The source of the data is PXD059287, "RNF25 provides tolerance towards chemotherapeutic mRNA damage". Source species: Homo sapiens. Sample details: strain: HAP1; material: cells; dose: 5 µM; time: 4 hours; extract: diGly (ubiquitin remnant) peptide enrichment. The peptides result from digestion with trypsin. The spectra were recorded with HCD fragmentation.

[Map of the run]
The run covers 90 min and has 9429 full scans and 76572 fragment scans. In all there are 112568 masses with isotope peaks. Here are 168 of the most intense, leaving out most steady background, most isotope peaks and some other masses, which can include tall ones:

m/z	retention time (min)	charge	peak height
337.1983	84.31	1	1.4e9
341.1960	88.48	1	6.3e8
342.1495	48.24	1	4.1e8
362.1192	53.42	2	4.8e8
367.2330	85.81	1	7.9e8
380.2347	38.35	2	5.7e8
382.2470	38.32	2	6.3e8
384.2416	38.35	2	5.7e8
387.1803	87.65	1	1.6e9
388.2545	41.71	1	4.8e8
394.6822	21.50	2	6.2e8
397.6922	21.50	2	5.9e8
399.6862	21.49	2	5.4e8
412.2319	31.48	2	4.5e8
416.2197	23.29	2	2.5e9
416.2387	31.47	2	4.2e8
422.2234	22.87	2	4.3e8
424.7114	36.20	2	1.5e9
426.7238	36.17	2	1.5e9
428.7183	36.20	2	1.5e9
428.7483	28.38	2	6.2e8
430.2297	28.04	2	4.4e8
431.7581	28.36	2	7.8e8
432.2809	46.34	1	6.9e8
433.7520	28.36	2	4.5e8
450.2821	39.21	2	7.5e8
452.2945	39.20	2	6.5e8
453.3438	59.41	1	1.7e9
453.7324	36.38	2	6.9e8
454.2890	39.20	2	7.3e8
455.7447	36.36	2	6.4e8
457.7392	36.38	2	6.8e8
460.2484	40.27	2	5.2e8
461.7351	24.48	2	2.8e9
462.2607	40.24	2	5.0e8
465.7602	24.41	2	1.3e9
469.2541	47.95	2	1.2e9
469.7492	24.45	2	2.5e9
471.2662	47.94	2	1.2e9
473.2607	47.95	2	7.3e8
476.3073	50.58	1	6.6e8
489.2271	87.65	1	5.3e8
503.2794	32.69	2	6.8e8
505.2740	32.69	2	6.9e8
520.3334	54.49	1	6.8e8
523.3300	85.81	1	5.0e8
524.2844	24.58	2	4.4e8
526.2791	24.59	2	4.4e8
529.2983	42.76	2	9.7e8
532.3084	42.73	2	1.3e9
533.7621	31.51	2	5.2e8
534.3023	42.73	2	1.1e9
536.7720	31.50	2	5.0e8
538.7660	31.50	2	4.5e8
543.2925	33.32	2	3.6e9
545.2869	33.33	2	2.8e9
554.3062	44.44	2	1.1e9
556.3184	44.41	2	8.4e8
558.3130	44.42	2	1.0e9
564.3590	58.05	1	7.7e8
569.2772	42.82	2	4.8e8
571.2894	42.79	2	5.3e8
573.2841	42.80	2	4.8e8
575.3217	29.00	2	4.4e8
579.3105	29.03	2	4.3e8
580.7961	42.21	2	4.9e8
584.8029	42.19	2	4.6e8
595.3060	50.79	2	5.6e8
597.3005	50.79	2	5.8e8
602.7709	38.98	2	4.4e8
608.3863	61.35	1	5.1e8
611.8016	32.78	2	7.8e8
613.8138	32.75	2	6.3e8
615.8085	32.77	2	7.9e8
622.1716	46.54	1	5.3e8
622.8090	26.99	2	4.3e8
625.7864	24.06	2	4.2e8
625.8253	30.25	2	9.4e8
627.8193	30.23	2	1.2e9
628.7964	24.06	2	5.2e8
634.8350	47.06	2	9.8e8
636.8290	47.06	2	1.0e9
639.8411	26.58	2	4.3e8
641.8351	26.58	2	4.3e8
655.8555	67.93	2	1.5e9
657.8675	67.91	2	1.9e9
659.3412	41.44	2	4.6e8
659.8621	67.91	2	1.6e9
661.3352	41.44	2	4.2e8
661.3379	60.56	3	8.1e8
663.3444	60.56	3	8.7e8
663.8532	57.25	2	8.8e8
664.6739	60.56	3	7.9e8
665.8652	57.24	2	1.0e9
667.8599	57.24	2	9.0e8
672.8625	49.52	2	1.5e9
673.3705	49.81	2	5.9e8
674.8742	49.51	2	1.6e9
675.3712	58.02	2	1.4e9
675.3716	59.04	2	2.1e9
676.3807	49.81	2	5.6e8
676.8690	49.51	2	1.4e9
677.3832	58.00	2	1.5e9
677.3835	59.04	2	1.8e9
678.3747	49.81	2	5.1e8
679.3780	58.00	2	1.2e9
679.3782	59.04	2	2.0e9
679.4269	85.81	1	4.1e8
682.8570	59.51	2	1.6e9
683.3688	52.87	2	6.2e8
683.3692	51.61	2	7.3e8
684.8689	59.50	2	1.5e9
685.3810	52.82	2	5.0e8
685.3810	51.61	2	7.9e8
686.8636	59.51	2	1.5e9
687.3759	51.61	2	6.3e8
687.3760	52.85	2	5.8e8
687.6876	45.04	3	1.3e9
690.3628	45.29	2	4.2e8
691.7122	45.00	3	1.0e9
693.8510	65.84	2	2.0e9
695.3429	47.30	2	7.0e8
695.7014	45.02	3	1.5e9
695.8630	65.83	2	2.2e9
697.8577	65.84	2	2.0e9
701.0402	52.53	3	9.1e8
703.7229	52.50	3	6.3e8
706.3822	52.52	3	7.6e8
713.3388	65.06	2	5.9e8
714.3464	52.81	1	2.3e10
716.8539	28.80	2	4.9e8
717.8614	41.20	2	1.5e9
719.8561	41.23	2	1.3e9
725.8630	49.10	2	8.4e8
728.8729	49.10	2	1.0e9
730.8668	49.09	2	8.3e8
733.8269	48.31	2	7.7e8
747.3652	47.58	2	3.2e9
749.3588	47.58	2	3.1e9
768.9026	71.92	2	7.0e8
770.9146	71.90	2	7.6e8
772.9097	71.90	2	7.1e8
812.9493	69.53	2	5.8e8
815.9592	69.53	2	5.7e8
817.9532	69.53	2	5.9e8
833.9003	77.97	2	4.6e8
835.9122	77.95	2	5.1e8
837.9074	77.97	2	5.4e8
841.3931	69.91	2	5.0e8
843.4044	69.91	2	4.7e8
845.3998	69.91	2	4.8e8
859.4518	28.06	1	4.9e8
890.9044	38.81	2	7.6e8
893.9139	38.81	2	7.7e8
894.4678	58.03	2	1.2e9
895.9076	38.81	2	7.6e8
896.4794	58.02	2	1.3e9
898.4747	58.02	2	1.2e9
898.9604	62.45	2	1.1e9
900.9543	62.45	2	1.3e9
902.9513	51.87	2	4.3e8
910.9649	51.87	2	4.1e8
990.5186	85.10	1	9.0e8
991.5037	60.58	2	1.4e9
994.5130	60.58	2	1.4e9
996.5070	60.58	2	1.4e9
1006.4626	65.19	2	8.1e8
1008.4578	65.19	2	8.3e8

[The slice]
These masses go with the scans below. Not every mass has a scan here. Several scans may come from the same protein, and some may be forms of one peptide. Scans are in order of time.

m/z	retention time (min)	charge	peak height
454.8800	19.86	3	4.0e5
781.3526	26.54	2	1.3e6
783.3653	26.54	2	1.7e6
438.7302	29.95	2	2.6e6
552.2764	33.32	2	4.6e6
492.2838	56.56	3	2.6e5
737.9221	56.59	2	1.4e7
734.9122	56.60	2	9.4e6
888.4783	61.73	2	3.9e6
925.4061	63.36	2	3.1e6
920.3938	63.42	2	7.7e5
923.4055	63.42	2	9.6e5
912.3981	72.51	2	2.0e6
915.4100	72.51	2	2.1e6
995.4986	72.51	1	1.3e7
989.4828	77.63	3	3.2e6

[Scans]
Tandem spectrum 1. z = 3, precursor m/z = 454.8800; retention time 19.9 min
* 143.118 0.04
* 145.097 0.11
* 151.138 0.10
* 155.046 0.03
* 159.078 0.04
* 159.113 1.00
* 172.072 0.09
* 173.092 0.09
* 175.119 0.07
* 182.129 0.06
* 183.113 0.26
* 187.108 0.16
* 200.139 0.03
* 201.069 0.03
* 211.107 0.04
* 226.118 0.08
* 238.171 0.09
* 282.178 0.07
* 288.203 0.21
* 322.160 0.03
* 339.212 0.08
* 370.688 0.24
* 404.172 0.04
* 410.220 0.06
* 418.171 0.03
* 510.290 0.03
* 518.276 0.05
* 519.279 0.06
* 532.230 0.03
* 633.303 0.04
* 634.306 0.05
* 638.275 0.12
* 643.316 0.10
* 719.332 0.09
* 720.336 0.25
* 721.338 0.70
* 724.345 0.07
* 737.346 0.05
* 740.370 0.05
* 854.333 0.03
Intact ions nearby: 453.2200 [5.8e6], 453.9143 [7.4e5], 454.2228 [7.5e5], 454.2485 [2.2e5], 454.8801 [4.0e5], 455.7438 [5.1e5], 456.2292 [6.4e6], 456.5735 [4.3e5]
Assignments:
* 151.138 = y1 +K(+4)
* 282.178 = y2 +M
* 510.290 = y4 +VE
* 211.107 = b2-NH3
* 418.171 = b8-H2O++
* 532.230 = b10-H2O++
* 200.139 = a2
Assignment: QVDGDNSHVEMK(+4) (confidence 0.55)
Source protein: Transferrin receptor protein 1 (TFRC, P02786), if the peptide is right

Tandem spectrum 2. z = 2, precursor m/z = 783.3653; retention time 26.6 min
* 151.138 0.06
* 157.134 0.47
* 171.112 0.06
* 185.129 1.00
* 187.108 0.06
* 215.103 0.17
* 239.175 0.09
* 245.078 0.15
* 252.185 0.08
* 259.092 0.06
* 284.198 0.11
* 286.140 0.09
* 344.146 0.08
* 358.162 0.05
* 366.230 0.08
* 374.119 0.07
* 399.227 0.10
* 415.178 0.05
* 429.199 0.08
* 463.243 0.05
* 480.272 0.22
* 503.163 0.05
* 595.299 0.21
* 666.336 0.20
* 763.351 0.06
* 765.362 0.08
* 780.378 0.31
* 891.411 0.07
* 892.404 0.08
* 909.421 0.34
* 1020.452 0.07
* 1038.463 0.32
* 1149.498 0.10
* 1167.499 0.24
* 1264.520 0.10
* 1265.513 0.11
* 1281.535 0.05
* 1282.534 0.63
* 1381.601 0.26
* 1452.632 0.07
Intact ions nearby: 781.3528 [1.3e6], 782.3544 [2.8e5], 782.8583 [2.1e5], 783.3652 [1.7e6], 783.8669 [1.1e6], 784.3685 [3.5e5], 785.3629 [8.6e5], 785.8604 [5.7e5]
Assignments:
* 151.138 = y1 +K(+4)
* 252.185 = y2 +T
* 366.230 = y3 +N
* 480.272 = y4 +N
* 595.299 = y5 +D
* 666.336 = y6 +A
* 780.378 = y7 +N
* 909.421 = y8 +E
* 1038.463 = y9 +E
* 1167.499 = y10 +E
* 1282.534 = y11 +D
* 1381.601 = y12 +V
* 1452.632 = y13 +A
* 185.129 = b2 +LA
* 284.198 = b3 +V
* 399.227 = b4 +D
* 463.243 = y4-NH3
* 763.351 = y7-NH3
* 891.411 = y8-H2O
* 1020.452 = y9-H2O
* 1149.498 = y10-H2O
* 1264.520 = y11-H2O
* 1265.513 = y11-NH3
* 157.134 = a2
* 171.112 = internal-AV
* 187.108 = internal-VD-CO
* 215.103 = internal-VD
* 245.078 = internal-DE
* 259.092 = internal-EE
* 286.140 = internal-AVD
* 344.146 = internal-VDE
* 374.119 = internal-DEE
* 503.163 = internal-DEEE
Assignment: LAVDEEENADNNTK(+4) (confidence 0.99)
Source protein: Transferrin receptor protein 1 (TFRC, P02786)

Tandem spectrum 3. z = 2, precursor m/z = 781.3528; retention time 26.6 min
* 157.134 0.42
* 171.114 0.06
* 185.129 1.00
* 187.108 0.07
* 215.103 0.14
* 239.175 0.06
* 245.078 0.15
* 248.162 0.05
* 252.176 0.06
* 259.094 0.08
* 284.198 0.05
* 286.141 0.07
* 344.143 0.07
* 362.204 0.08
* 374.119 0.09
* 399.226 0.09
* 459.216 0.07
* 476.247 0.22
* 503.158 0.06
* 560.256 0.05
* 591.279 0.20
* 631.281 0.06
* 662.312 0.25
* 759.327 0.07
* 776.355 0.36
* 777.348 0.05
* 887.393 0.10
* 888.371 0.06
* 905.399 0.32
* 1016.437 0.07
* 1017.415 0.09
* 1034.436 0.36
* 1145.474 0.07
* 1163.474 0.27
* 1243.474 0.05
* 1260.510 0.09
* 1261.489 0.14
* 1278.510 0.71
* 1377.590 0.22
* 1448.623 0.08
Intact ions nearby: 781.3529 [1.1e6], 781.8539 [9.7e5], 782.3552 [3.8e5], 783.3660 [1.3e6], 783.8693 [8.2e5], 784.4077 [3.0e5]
Against scan 2, the neutral mass is about 4.03 Da lighter. The peaks in common include scan 2's b2, b3 and b4. Moved by the same mass: that scan's y2 to 248.162, y3 to 362.204, y4 to 476.247, y5 to 591.279, y6 to 662.312.
Assignments:
* 248.162 = y2 +TK
* 362.204 = y3 +N
* 476.247 = y4 +N
* 591.279 = y5 +D
* 662.312 = y6 +A
* 776.355 = y7 +N
* 905.399 = y8 +E
* 1034.436 = y9 +E
* 1163.474 = y10 +E
* 1278.510 = y11 +D
* 1377.590 = y12 +V
* 1448.623 = y13 +A
* 185.129 = b2 +LA
* 284.198 = b3 +V
* 399.226 = b4 +D
* 459.216 = y4-NH3
* 759.327 = y7-NH3
* 887.393 = y8-H2O
* 888.371 = y8-NH3
* 1016.437 = y9-H2O
* 1017.415 = y9-NH3
* 1145.474 = y10-H2O
* 1260.510 = y11-H2O
* 1261.489 = y11-NH3
* 157.134 = a2
* 171.114 = internal-AV
* 187.108 = internal-VD-CO
* 215.103 = internal-VD
* 245.078 = internal-DE
* 259.094 = internal-EE
* 286.141 = internal-AVD
* 374.119 = internal-DEE
Assignment: LAVDEEENADNNTK (confidence 0.99)
Source protein: Transferrin receptor protein 1 (TFRC, P02786)

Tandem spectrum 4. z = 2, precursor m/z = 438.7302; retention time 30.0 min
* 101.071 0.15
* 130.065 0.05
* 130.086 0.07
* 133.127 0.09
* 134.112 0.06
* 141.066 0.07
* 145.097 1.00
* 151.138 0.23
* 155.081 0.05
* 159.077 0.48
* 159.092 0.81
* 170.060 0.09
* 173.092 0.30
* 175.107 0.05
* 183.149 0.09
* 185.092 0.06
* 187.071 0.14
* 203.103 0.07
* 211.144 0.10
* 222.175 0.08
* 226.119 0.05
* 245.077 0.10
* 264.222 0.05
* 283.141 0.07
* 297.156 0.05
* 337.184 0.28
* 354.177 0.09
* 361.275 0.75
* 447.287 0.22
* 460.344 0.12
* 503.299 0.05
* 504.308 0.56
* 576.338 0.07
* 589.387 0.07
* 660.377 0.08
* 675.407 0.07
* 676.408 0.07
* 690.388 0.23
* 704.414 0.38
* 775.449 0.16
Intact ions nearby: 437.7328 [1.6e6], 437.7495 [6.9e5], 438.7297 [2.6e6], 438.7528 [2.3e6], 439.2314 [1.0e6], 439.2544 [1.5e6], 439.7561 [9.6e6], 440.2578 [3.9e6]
Assignments:
* 151.138 = y1 +K(+4)
* 222.175 = y2 +A
* 447.287 = y5 +PGA
* 504.308 = y6 +G
* 690.388 = y7 +W
* 187.071 = b2 +DA
* 133.127 = y1-H2O
* 134.112 = y1-NH3
* 337.184 = y7-NH3++
* 159.077 = a2
* 155.081 = internal-GP
* 226.119 = internal-PGA
* 283.141 = internal-GPGA
* 297.156 = internal-PGAA
* 159.092 = immonium W
Assignment: DAWGPGAAK(+4) (confidence 0.99)
Source protein: Transferrin receptor protein 1 (TFRC, P02786) (or a close relative)

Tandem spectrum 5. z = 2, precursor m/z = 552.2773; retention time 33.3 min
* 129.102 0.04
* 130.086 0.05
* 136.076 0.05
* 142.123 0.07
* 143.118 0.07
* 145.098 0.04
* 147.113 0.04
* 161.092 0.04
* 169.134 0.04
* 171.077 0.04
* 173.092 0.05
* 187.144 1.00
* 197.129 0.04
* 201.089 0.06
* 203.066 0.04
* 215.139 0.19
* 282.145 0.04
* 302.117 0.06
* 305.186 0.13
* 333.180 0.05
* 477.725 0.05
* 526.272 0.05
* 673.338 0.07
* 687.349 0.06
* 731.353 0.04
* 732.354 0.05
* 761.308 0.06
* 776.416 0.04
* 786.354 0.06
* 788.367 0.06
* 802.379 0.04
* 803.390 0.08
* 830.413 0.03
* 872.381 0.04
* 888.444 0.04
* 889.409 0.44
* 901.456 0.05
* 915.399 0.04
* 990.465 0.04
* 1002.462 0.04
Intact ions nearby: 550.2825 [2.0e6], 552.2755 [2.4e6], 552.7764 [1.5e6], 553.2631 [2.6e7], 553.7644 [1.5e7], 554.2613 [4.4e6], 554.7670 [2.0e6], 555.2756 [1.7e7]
Assignments:
* 526.272 = y5
* 673.338 = y6 +F
* 788.367 = y7 +D
* 889.409 = y8 +T
* 990.465 = y9 +T
* 215.139 = b2 +LT
* 872.381 = y8-NH3
* 197.129 = b2-H2O
* 802.379 = b8-H2O
* 187.144 = a2
* 173.092 = internal-AE-CO
* 201.089 = internal-AE
Assignment: LTTDFGNAEK(+8) (confidence 0.99)
Source protein: Transferrin receptor protein 1 (TFRC, P02786)

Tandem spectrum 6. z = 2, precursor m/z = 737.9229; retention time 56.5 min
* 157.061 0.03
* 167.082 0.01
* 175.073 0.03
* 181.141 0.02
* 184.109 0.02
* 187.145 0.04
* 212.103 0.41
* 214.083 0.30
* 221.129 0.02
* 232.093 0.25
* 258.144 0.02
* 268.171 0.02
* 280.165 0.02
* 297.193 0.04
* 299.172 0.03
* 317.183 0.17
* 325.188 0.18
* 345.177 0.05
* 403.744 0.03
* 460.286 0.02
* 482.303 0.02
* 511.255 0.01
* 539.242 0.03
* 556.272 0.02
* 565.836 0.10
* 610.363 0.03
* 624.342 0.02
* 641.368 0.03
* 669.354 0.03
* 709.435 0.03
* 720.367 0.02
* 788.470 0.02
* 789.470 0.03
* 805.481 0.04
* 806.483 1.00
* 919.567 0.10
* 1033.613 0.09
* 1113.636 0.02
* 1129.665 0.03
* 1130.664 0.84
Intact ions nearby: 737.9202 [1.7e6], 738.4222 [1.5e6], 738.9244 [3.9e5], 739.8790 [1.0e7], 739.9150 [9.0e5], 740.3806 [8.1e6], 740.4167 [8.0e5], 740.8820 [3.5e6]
Assignments:
* 181.141 = y1 +R(+6)
* 268.171 = y2 +S
* 482.303 = y4 +TI
* 610.363 = y5 +Q
* 709.435 = y6 +V
* 806.483 = y7 +P
* 403.744 = y7++
* 919.567 = y8 +I
* 460.286 = y8++
* 1033.613 = y9 +N
* 1130.664 = y10 +P
* 565.836 = y10++
* 175.073 = b2 +SS
* 232.093 = b3 +G
* 345.177 = b4 +L
* 556.272 = b6 +PN
* 669.354 = b7 +I
* 788.470 = y7-H2O
* 1113.636 = y10-NH3
* 157.061 = b2-H2O
* 214.083 = b3-H2O
* 539.242 = b6-NH3
* 317.183 = a4
* 184.109 = internal-PN-CO
* 212.103 = internal-PN
* 258.144 = internal-SGL
* 325.188 = internal-LPN
Assignment: SSGLPNIPVQTISR(+6) (confidence 0.99)
Source protein: Transferrin receptor protein 1 (TFRC, P02786)

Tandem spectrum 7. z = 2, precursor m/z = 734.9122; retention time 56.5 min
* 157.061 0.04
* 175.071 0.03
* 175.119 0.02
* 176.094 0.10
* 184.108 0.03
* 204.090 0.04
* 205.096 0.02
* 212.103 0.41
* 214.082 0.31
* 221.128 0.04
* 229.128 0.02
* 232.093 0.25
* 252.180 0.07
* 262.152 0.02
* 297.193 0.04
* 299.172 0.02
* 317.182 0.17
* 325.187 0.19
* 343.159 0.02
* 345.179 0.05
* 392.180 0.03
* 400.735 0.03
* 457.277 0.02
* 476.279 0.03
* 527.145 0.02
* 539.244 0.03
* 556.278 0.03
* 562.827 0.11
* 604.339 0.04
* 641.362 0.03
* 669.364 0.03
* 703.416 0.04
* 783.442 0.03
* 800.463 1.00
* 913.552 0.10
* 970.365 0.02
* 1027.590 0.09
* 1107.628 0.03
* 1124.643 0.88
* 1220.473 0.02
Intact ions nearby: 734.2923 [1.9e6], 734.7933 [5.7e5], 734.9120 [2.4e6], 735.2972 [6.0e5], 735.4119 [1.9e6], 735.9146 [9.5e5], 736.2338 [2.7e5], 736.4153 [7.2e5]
Relative to scan 6, this peptide measures about 6.02 Da lighter. The peaks in common include scan 6's b2, b3, b4, b6 and b7. Shifted by that mass: that scan's y1 to 175.119, y2 to 262.152, y4 to 476.279, y5 to 604.339, y6 to 703.416.
Assignments:
* 175.119 = y1 +R
* 262.152 = y2 +S
* 476.279 = y4 +TI
* 604.339 = y5 +Q
* 703.416 = y6 +V
* 800.463 = y7 +P
* 400.735 = y7++
* 913.552 = y8 +I
* 457.277 = y8++
* 1027.590 = y9 +N
* 1124.643 = y10 +P
* 562.827 = y10++
* 175.071 = b2 +SS
* 232.093 = b3 +G
* 345.179 = b4 +L
* 556.278 = b6 +PN
* 669.364 = b7 +I
* 783.442 = y7-NH3
* 1107.628 = y10-NH3
* 157.061 = b2-H2O
* 214.082 = b3-H2O
* 539.244 = b6-NH3
* 317.182 = a4
* 641.362 = a7
* 184.108 = internal-PN-CO
* 212.103 = internal-PN
* 325.187 = internal-LPN
Assignment: SSGLPNIPVQTISR (confidence 0.99)
Source protein: Transferrin receptor protein 1 (TFRC, P02786)

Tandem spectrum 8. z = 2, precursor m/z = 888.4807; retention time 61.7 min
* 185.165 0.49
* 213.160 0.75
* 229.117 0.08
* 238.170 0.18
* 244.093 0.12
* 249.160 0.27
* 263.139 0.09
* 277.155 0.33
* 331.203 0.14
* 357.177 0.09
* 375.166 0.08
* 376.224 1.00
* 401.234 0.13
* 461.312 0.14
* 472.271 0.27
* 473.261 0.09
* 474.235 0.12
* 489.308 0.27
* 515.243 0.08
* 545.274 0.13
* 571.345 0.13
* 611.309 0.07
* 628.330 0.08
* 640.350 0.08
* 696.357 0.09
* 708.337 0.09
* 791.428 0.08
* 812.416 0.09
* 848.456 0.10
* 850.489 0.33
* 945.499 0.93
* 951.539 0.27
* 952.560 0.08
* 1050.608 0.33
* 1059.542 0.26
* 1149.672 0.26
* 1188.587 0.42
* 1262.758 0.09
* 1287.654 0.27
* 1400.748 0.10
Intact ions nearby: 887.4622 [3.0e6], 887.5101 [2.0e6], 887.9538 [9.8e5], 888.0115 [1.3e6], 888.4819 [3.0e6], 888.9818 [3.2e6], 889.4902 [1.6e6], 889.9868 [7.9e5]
Assignments:
* 238.170 = y2 +SK(+4)
* 401.234 = y3 +Y
* 472.271 = y4 +A
* 571.345 = y5 +V
* 791.428 = y7 +GY
* 945.499 = y9 +PG
* 1059.542 = y10 +N
* 1188.587 = y11 +E
* 1287.654 = y12 +V
* 1400.748 = y13 +L
* 213.160 = b2 +LV
* 376.224 = b3 +Y
* 489.308 = b4 +L
* 185.165 = a2
* 461.312 = a4
* 229.117 = internal-VE
* 244.093 = internal-EN
* 249.160 = internal-YL-CO
* 263.139 = internal-VY
* 277.155 = internal-YL
* 375.166 = internal-PGGY
* 474.235 = internal-PGGYV
* 545.274 = internal-PGGYVA
Assignment: LVYLVENPGGYVAYSK(+4) (confidence 0.99)
Source protein: Transferrin receptor protein 1 (TFRC, P02786)

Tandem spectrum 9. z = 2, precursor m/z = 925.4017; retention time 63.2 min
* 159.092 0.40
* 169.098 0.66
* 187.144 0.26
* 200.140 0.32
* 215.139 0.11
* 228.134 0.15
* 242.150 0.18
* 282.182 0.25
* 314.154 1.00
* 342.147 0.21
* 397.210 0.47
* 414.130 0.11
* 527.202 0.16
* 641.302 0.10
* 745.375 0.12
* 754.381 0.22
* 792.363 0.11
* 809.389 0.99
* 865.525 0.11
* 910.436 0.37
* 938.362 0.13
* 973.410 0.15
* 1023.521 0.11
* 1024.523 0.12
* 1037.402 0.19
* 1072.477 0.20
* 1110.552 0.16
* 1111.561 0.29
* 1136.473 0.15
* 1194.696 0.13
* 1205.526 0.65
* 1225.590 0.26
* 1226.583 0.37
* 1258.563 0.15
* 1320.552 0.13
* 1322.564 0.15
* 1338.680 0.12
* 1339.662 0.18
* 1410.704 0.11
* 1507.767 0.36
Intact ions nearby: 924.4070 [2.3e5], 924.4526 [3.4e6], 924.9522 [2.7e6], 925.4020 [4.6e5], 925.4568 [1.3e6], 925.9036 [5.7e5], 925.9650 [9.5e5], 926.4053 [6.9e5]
Assignments:
* 1037.402 = y7
* 1136.473 = y8 +V
* 1322.564 = y9 +W
* 228.134 = b2 +NI
* 973.410 = y7-CH4SO
* 1072.477 = y8-CH4SO
* 1258.563 = y9-CH4SO
* 200.140 = a2
* 159.092 = immonium W
Assignment: NINDAWVC[+125.0477]TNDM[+15.9949]FR[+10.0083] (confidence 0.60)
Source protein: Nuclear transport factor 2 (NUTF2, P61970), if the peptide is right

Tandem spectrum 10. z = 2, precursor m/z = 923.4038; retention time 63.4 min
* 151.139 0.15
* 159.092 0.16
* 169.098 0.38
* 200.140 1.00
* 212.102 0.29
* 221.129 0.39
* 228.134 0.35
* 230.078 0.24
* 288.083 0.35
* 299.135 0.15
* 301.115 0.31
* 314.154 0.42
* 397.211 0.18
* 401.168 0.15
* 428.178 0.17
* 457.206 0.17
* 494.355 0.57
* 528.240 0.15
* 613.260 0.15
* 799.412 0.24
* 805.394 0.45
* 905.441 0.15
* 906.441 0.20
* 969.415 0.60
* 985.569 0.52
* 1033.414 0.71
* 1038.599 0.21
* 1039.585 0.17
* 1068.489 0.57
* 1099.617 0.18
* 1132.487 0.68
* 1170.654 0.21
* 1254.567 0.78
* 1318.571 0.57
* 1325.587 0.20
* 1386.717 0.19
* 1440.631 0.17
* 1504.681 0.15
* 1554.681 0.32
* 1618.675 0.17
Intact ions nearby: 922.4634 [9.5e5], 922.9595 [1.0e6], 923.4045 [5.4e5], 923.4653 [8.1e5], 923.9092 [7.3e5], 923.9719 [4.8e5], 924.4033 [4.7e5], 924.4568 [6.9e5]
Assignments:
* 1033.414 = y7
* 1132.487 = y8 +V
* 1318.571 = y9 +W
* 1618.675 = y12 +NDA
* 228.134 = b2 +NI
* 457.206 = b4 +ND
* 528.240 = b5 +A
* 969.415 = y7-CH4SO
* 1068.489 = y8-CH4SO
* 1254.567 = y9-CH4SO
* 1440.631 = y11-CH4SO
* 1554.681 = y12-CH4SO
* 200.140 = a2
* 301.115 = internal-NDA
* 159.092 = immonium W
Assignment: NINDAWVC[+125.0477]TNDM[+15.9949]FR[+6.0201] (confidence 0.85)
Source protein: Nuclear transport factor 2 (NUTF2, P61970)

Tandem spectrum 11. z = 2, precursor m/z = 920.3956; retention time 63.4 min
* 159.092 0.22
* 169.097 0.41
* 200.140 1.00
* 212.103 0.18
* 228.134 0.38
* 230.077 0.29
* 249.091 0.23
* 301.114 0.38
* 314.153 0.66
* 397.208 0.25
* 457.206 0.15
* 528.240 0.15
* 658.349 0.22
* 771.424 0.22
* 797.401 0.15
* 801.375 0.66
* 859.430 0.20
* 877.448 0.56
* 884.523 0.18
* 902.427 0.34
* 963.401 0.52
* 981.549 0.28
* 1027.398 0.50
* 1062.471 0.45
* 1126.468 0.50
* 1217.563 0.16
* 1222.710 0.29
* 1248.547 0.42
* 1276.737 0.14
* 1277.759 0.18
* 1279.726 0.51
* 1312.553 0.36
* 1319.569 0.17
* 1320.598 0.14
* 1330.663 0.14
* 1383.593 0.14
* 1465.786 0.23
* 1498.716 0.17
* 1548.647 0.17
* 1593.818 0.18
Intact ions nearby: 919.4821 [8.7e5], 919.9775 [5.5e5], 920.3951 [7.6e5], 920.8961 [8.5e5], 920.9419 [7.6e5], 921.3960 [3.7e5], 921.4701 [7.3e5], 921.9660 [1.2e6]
Relative to scan 10, the neutral mass is about 6.02 Da lighter. Shared peaks include scan 10's b2, b4 and b5. Moved by the same mass: that scan's y7 to 1027.398, y8 to 1126.468, y9 to 1312.553.
Assignments:
* 1027.398 = y7
* 1126.468 = y8 +V
* 1312.553 = y9 +W
* 1383.593 = y10 +A
* 228.134 = b2 +NI
* 457.206 = b4 +ND
* 528.240 = b5 +A
* 963.401 = y7-CH4SO
* 1062.471 = y8-CH4SO
* 1248.547 = y9-CH4SO
* 1548.647 = y12-CH4SO
* 200.140 = a2
* 301.114 = internal-NDA
* 159.092 = immonium W
Assignment: NINDAWVC[+125.0477]TNDM[+15.9949]FR (confidence 0.90)
Source protein: Nuclear transport factor 2 (NUTF2, P61970)

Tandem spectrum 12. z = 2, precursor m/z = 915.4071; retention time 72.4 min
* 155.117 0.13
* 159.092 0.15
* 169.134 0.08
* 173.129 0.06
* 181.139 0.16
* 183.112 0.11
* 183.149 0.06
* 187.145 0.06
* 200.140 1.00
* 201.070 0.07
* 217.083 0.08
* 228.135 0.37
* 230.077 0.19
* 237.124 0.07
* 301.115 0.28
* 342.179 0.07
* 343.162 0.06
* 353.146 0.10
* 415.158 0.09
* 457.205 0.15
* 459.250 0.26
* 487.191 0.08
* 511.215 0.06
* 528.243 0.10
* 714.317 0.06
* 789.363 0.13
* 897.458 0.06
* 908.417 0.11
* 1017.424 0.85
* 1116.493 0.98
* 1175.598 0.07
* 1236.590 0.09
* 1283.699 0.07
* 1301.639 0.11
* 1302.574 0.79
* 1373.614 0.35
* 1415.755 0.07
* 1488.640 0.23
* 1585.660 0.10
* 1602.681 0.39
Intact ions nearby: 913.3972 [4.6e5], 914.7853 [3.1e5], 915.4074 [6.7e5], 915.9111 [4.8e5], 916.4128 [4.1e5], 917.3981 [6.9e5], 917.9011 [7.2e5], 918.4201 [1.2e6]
Against scan 10, this peptide measures about 15.99 Da lighter. Recurring here: that scan's b2, b4 and b5. Shifted by that mass: scan 10's y7 to 1017.424, y8 to 1116.493, y9 to 1302.574, y12 to 1602.681.
Assignments:
* 181.139 = y1 +R[+6.0201]
* 459.250 = y3 +MF
* 789.363 = y6 +TND
* 1017.424 = y7 +C[+125.0477]
* 1116.493 = y8 +V
* 1302.574 = y9 +W
* 1373.614 = y10 +A
* 1488.640 = y11 +D
* 1602.681 = y12 +N
* 228.135 = b2 +NI
* 342.179 = b3 +N
* 457.205 = b4 +D
* 528.243 = b5 +A
* 714.317 = b6 +W
* 1585.660 = y12-NH3
* 511.215 = b5-NH3
* 200.140 = a2
* 230.077 = internal-ND
* 301.115 = internal-NDA
* 343.162 = internal-IND
* 487.191 = internal-NDAW
* 159.092 = immonium W
Assignment: NINDAWVC[+125.0477]TNDMFR[+6.0201] (confidence 0.90)
Source protein: Nuclear transport factor 2 (NUTF2, P61970)

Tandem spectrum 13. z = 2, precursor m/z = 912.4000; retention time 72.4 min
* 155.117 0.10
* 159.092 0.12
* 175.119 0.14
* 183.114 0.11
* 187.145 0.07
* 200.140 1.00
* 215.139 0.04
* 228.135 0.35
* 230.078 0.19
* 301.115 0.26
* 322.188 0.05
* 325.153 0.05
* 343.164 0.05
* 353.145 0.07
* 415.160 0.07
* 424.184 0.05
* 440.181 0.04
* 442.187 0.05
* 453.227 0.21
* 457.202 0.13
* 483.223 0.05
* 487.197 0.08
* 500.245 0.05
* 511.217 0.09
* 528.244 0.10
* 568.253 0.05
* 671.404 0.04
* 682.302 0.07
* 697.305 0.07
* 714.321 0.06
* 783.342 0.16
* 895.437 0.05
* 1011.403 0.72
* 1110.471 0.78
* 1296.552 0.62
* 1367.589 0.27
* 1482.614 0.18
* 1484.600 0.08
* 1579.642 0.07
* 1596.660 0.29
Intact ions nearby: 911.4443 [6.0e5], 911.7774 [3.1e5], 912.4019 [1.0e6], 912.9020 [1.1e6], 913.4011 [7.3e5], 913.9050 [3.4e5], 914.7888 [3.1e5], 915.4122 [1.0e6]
Against scan 12, this peptide measures about 6.01 Da lighter. Shared peaks include that scan's b2, b4, b5 and b6. Moved by the same mass: that scan's y1 to 175.119, y3 to 453.227, y6 to 783.342, y7 to 1011.403, y8 to 1110.471.
Assignments:
* 175.119 = y1 +R
* 322.188 = y2 +F
* 453.227 = y3 +M
* 568.253 = y4 +D
* 682.302 = y5 +N
* 783.342 = y6 +T
* 1011.403 = y7 +C[+125.0477]
* 1110.471 = y8 +V
* 1296.552 = y9 +W
* 1367.589 = y10 +A
* 1482.614 = y11 +D
* 1596.660 = y12 +N
* 228.135 = b2 +NI
* 457.202 = b4 +ND
* 528.244 = b5 +A
* 714.321 = b6 +W
* 1579.642 = y12-NH3
* 325.153 = b3-NH3
* 440.181 = b4-NH3
* 511.217 = b5-NH3
* 1484.600 = b12-H2O
* 200.140 = a2
* 500.245 = a5
* 230.078 = internal-ND
* 301.115 = internal-NDA
* 343.164 = internal-IND
* 487.197 = internal-NDAW
* 159.092 = immonium W
Assignment: NINDAWVC[+125.0477]TNDMFR (confidence 0.90)
Source protein: Nuclear transport factor 2 (NUTF2, P61970)

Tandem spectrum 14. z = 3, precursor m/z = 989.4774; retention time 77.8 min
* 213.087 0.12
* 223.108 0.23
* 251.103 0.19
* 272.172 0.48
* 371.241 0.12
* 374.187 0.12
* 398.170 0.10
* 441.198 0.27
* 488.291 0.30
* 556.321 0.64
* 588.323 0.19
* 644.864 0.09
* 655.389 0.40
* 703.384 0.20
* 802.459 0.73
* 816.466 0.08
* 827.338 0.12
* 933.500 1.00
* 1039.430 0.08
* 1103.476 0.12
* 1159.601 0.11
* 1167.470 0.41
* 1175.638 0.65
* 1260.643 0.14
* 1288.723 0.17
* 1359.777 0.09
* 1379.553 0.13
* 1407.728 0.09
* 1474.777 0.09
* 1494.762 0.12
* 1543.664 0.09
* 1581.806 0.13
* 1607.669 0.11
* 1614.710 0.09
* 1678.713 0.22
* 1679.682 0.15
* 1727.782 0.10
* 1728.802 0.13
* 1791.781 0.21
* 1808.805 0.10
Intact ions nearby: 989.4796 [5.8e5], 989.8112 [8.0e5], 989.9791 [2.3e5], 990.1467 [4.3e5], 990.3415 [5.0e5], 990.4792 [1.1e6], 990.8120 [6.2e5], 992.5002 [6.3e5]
Assignments:
* 272.172 = y2 +PR
* 371.241 = y3 +V
* 556.321 = y5 +GQ
* 655.389 = y6 +V
* 802.459 = y7 +F
* 933.500 = y8 +M
* 1175.638 = y9 +K(gg)
* 588.323 = y9++
* 1288.723 = y10 +I
* 644.864 = y10++
* 1474.777 = y12 +DA
* 827.338 = b7
* 1167.470 = b10 +PDQ
* 1379.553 = b12 +PD
* 1607.669 = b14 +LD
* 1678.713 = b15 +A
* 1791.781 = b16 +I
* 398.170 = b4-CH4SO
* 1103.476 = b10-CH4SO
* 1543.664 = b14-CH4SO
* 1614.710 = b15-CH4SO
* 1727.782 = b16-CH4SO
* 213.087 = internal-PD
* 374.187 = internal-K(gg)M
* 441.198 = internal-PDLD
Assignment: (ac)-M(ox)NGTLDHPDQPDLDAIK(gg)MFVGQVPR (confidence 0.98)
Source protein: CUGBP Elav-like family member 1 (CELF1, Q92879)

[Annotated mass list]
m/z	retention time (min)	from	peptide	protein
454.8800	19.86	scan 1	QVDGDNSHVEMK(+4) (uncertain)	TFRC, if the peptide is right
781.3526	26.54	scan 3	LAVDEEENADNNTK	TFRC
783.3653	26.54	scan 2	LAVDEEENADNNTK(+4)	TFRC
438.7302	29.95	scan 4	DAWGPGAAK(+4)	TFRC (or a close relative)
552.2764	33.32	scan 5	LTTDFGNAEK(+8)	TFRC
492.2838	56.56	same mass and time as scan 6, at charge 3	SSGLPNIPVQTISR(+6)	TFRC
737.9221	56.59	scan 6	SSGLPNIPVQTISR(+6)	TFRC
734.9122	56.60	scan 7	SSGLPNIPVQTISR	TFRC
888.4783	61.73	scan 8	LVYLVENPGGYVAYSK(+4)	TFRC
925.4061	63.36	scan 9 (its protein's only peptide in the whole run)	NINDAWVC[+125.0477]TNDM[+15.9949]FR[+10.0083] (uncertain)	NUTF2, if the peptide is right (rests on one peptide)
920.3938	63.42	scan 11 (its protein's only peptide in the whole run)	NINDAWVC[+125.0477]TNDM[+15.9949]FR	NUTF2 (rests on one peptide)
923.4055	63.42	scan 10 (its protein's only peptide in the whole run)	NINDAWVC[+125.0477]TNDM[+15.9949]FR[+6.0201]	NUTF2 (rests on one peptide)
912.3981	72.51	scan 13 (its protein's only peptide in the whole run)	NINDAWVC[+125.0477]TNDMFR	NUTF2 (rests on one peptide)
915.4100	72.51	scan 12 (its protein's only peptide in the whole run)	NINDAWVC[+125.0477]TNDMFR[+6.0201]	NUTF2 (rests on one peptide)
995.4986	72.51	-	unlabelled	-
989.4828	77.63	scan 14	(ac)-M(ox)NGTLDHPDQPDLDAIK(gg)MFVGQVPR	CELF1

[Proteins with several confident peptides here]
- Scans 2, 3, 4, 5, 6, 7 and 8: 5 peptides of Transferrin receptor protein 1 (TFRC, P02786). These scans cover residues 40-53, 209-224, 326-339, 410-418 and 656-665 of its 760 residues. 1 of the peptides could also come from a close relative. Scan 1 may belong here too.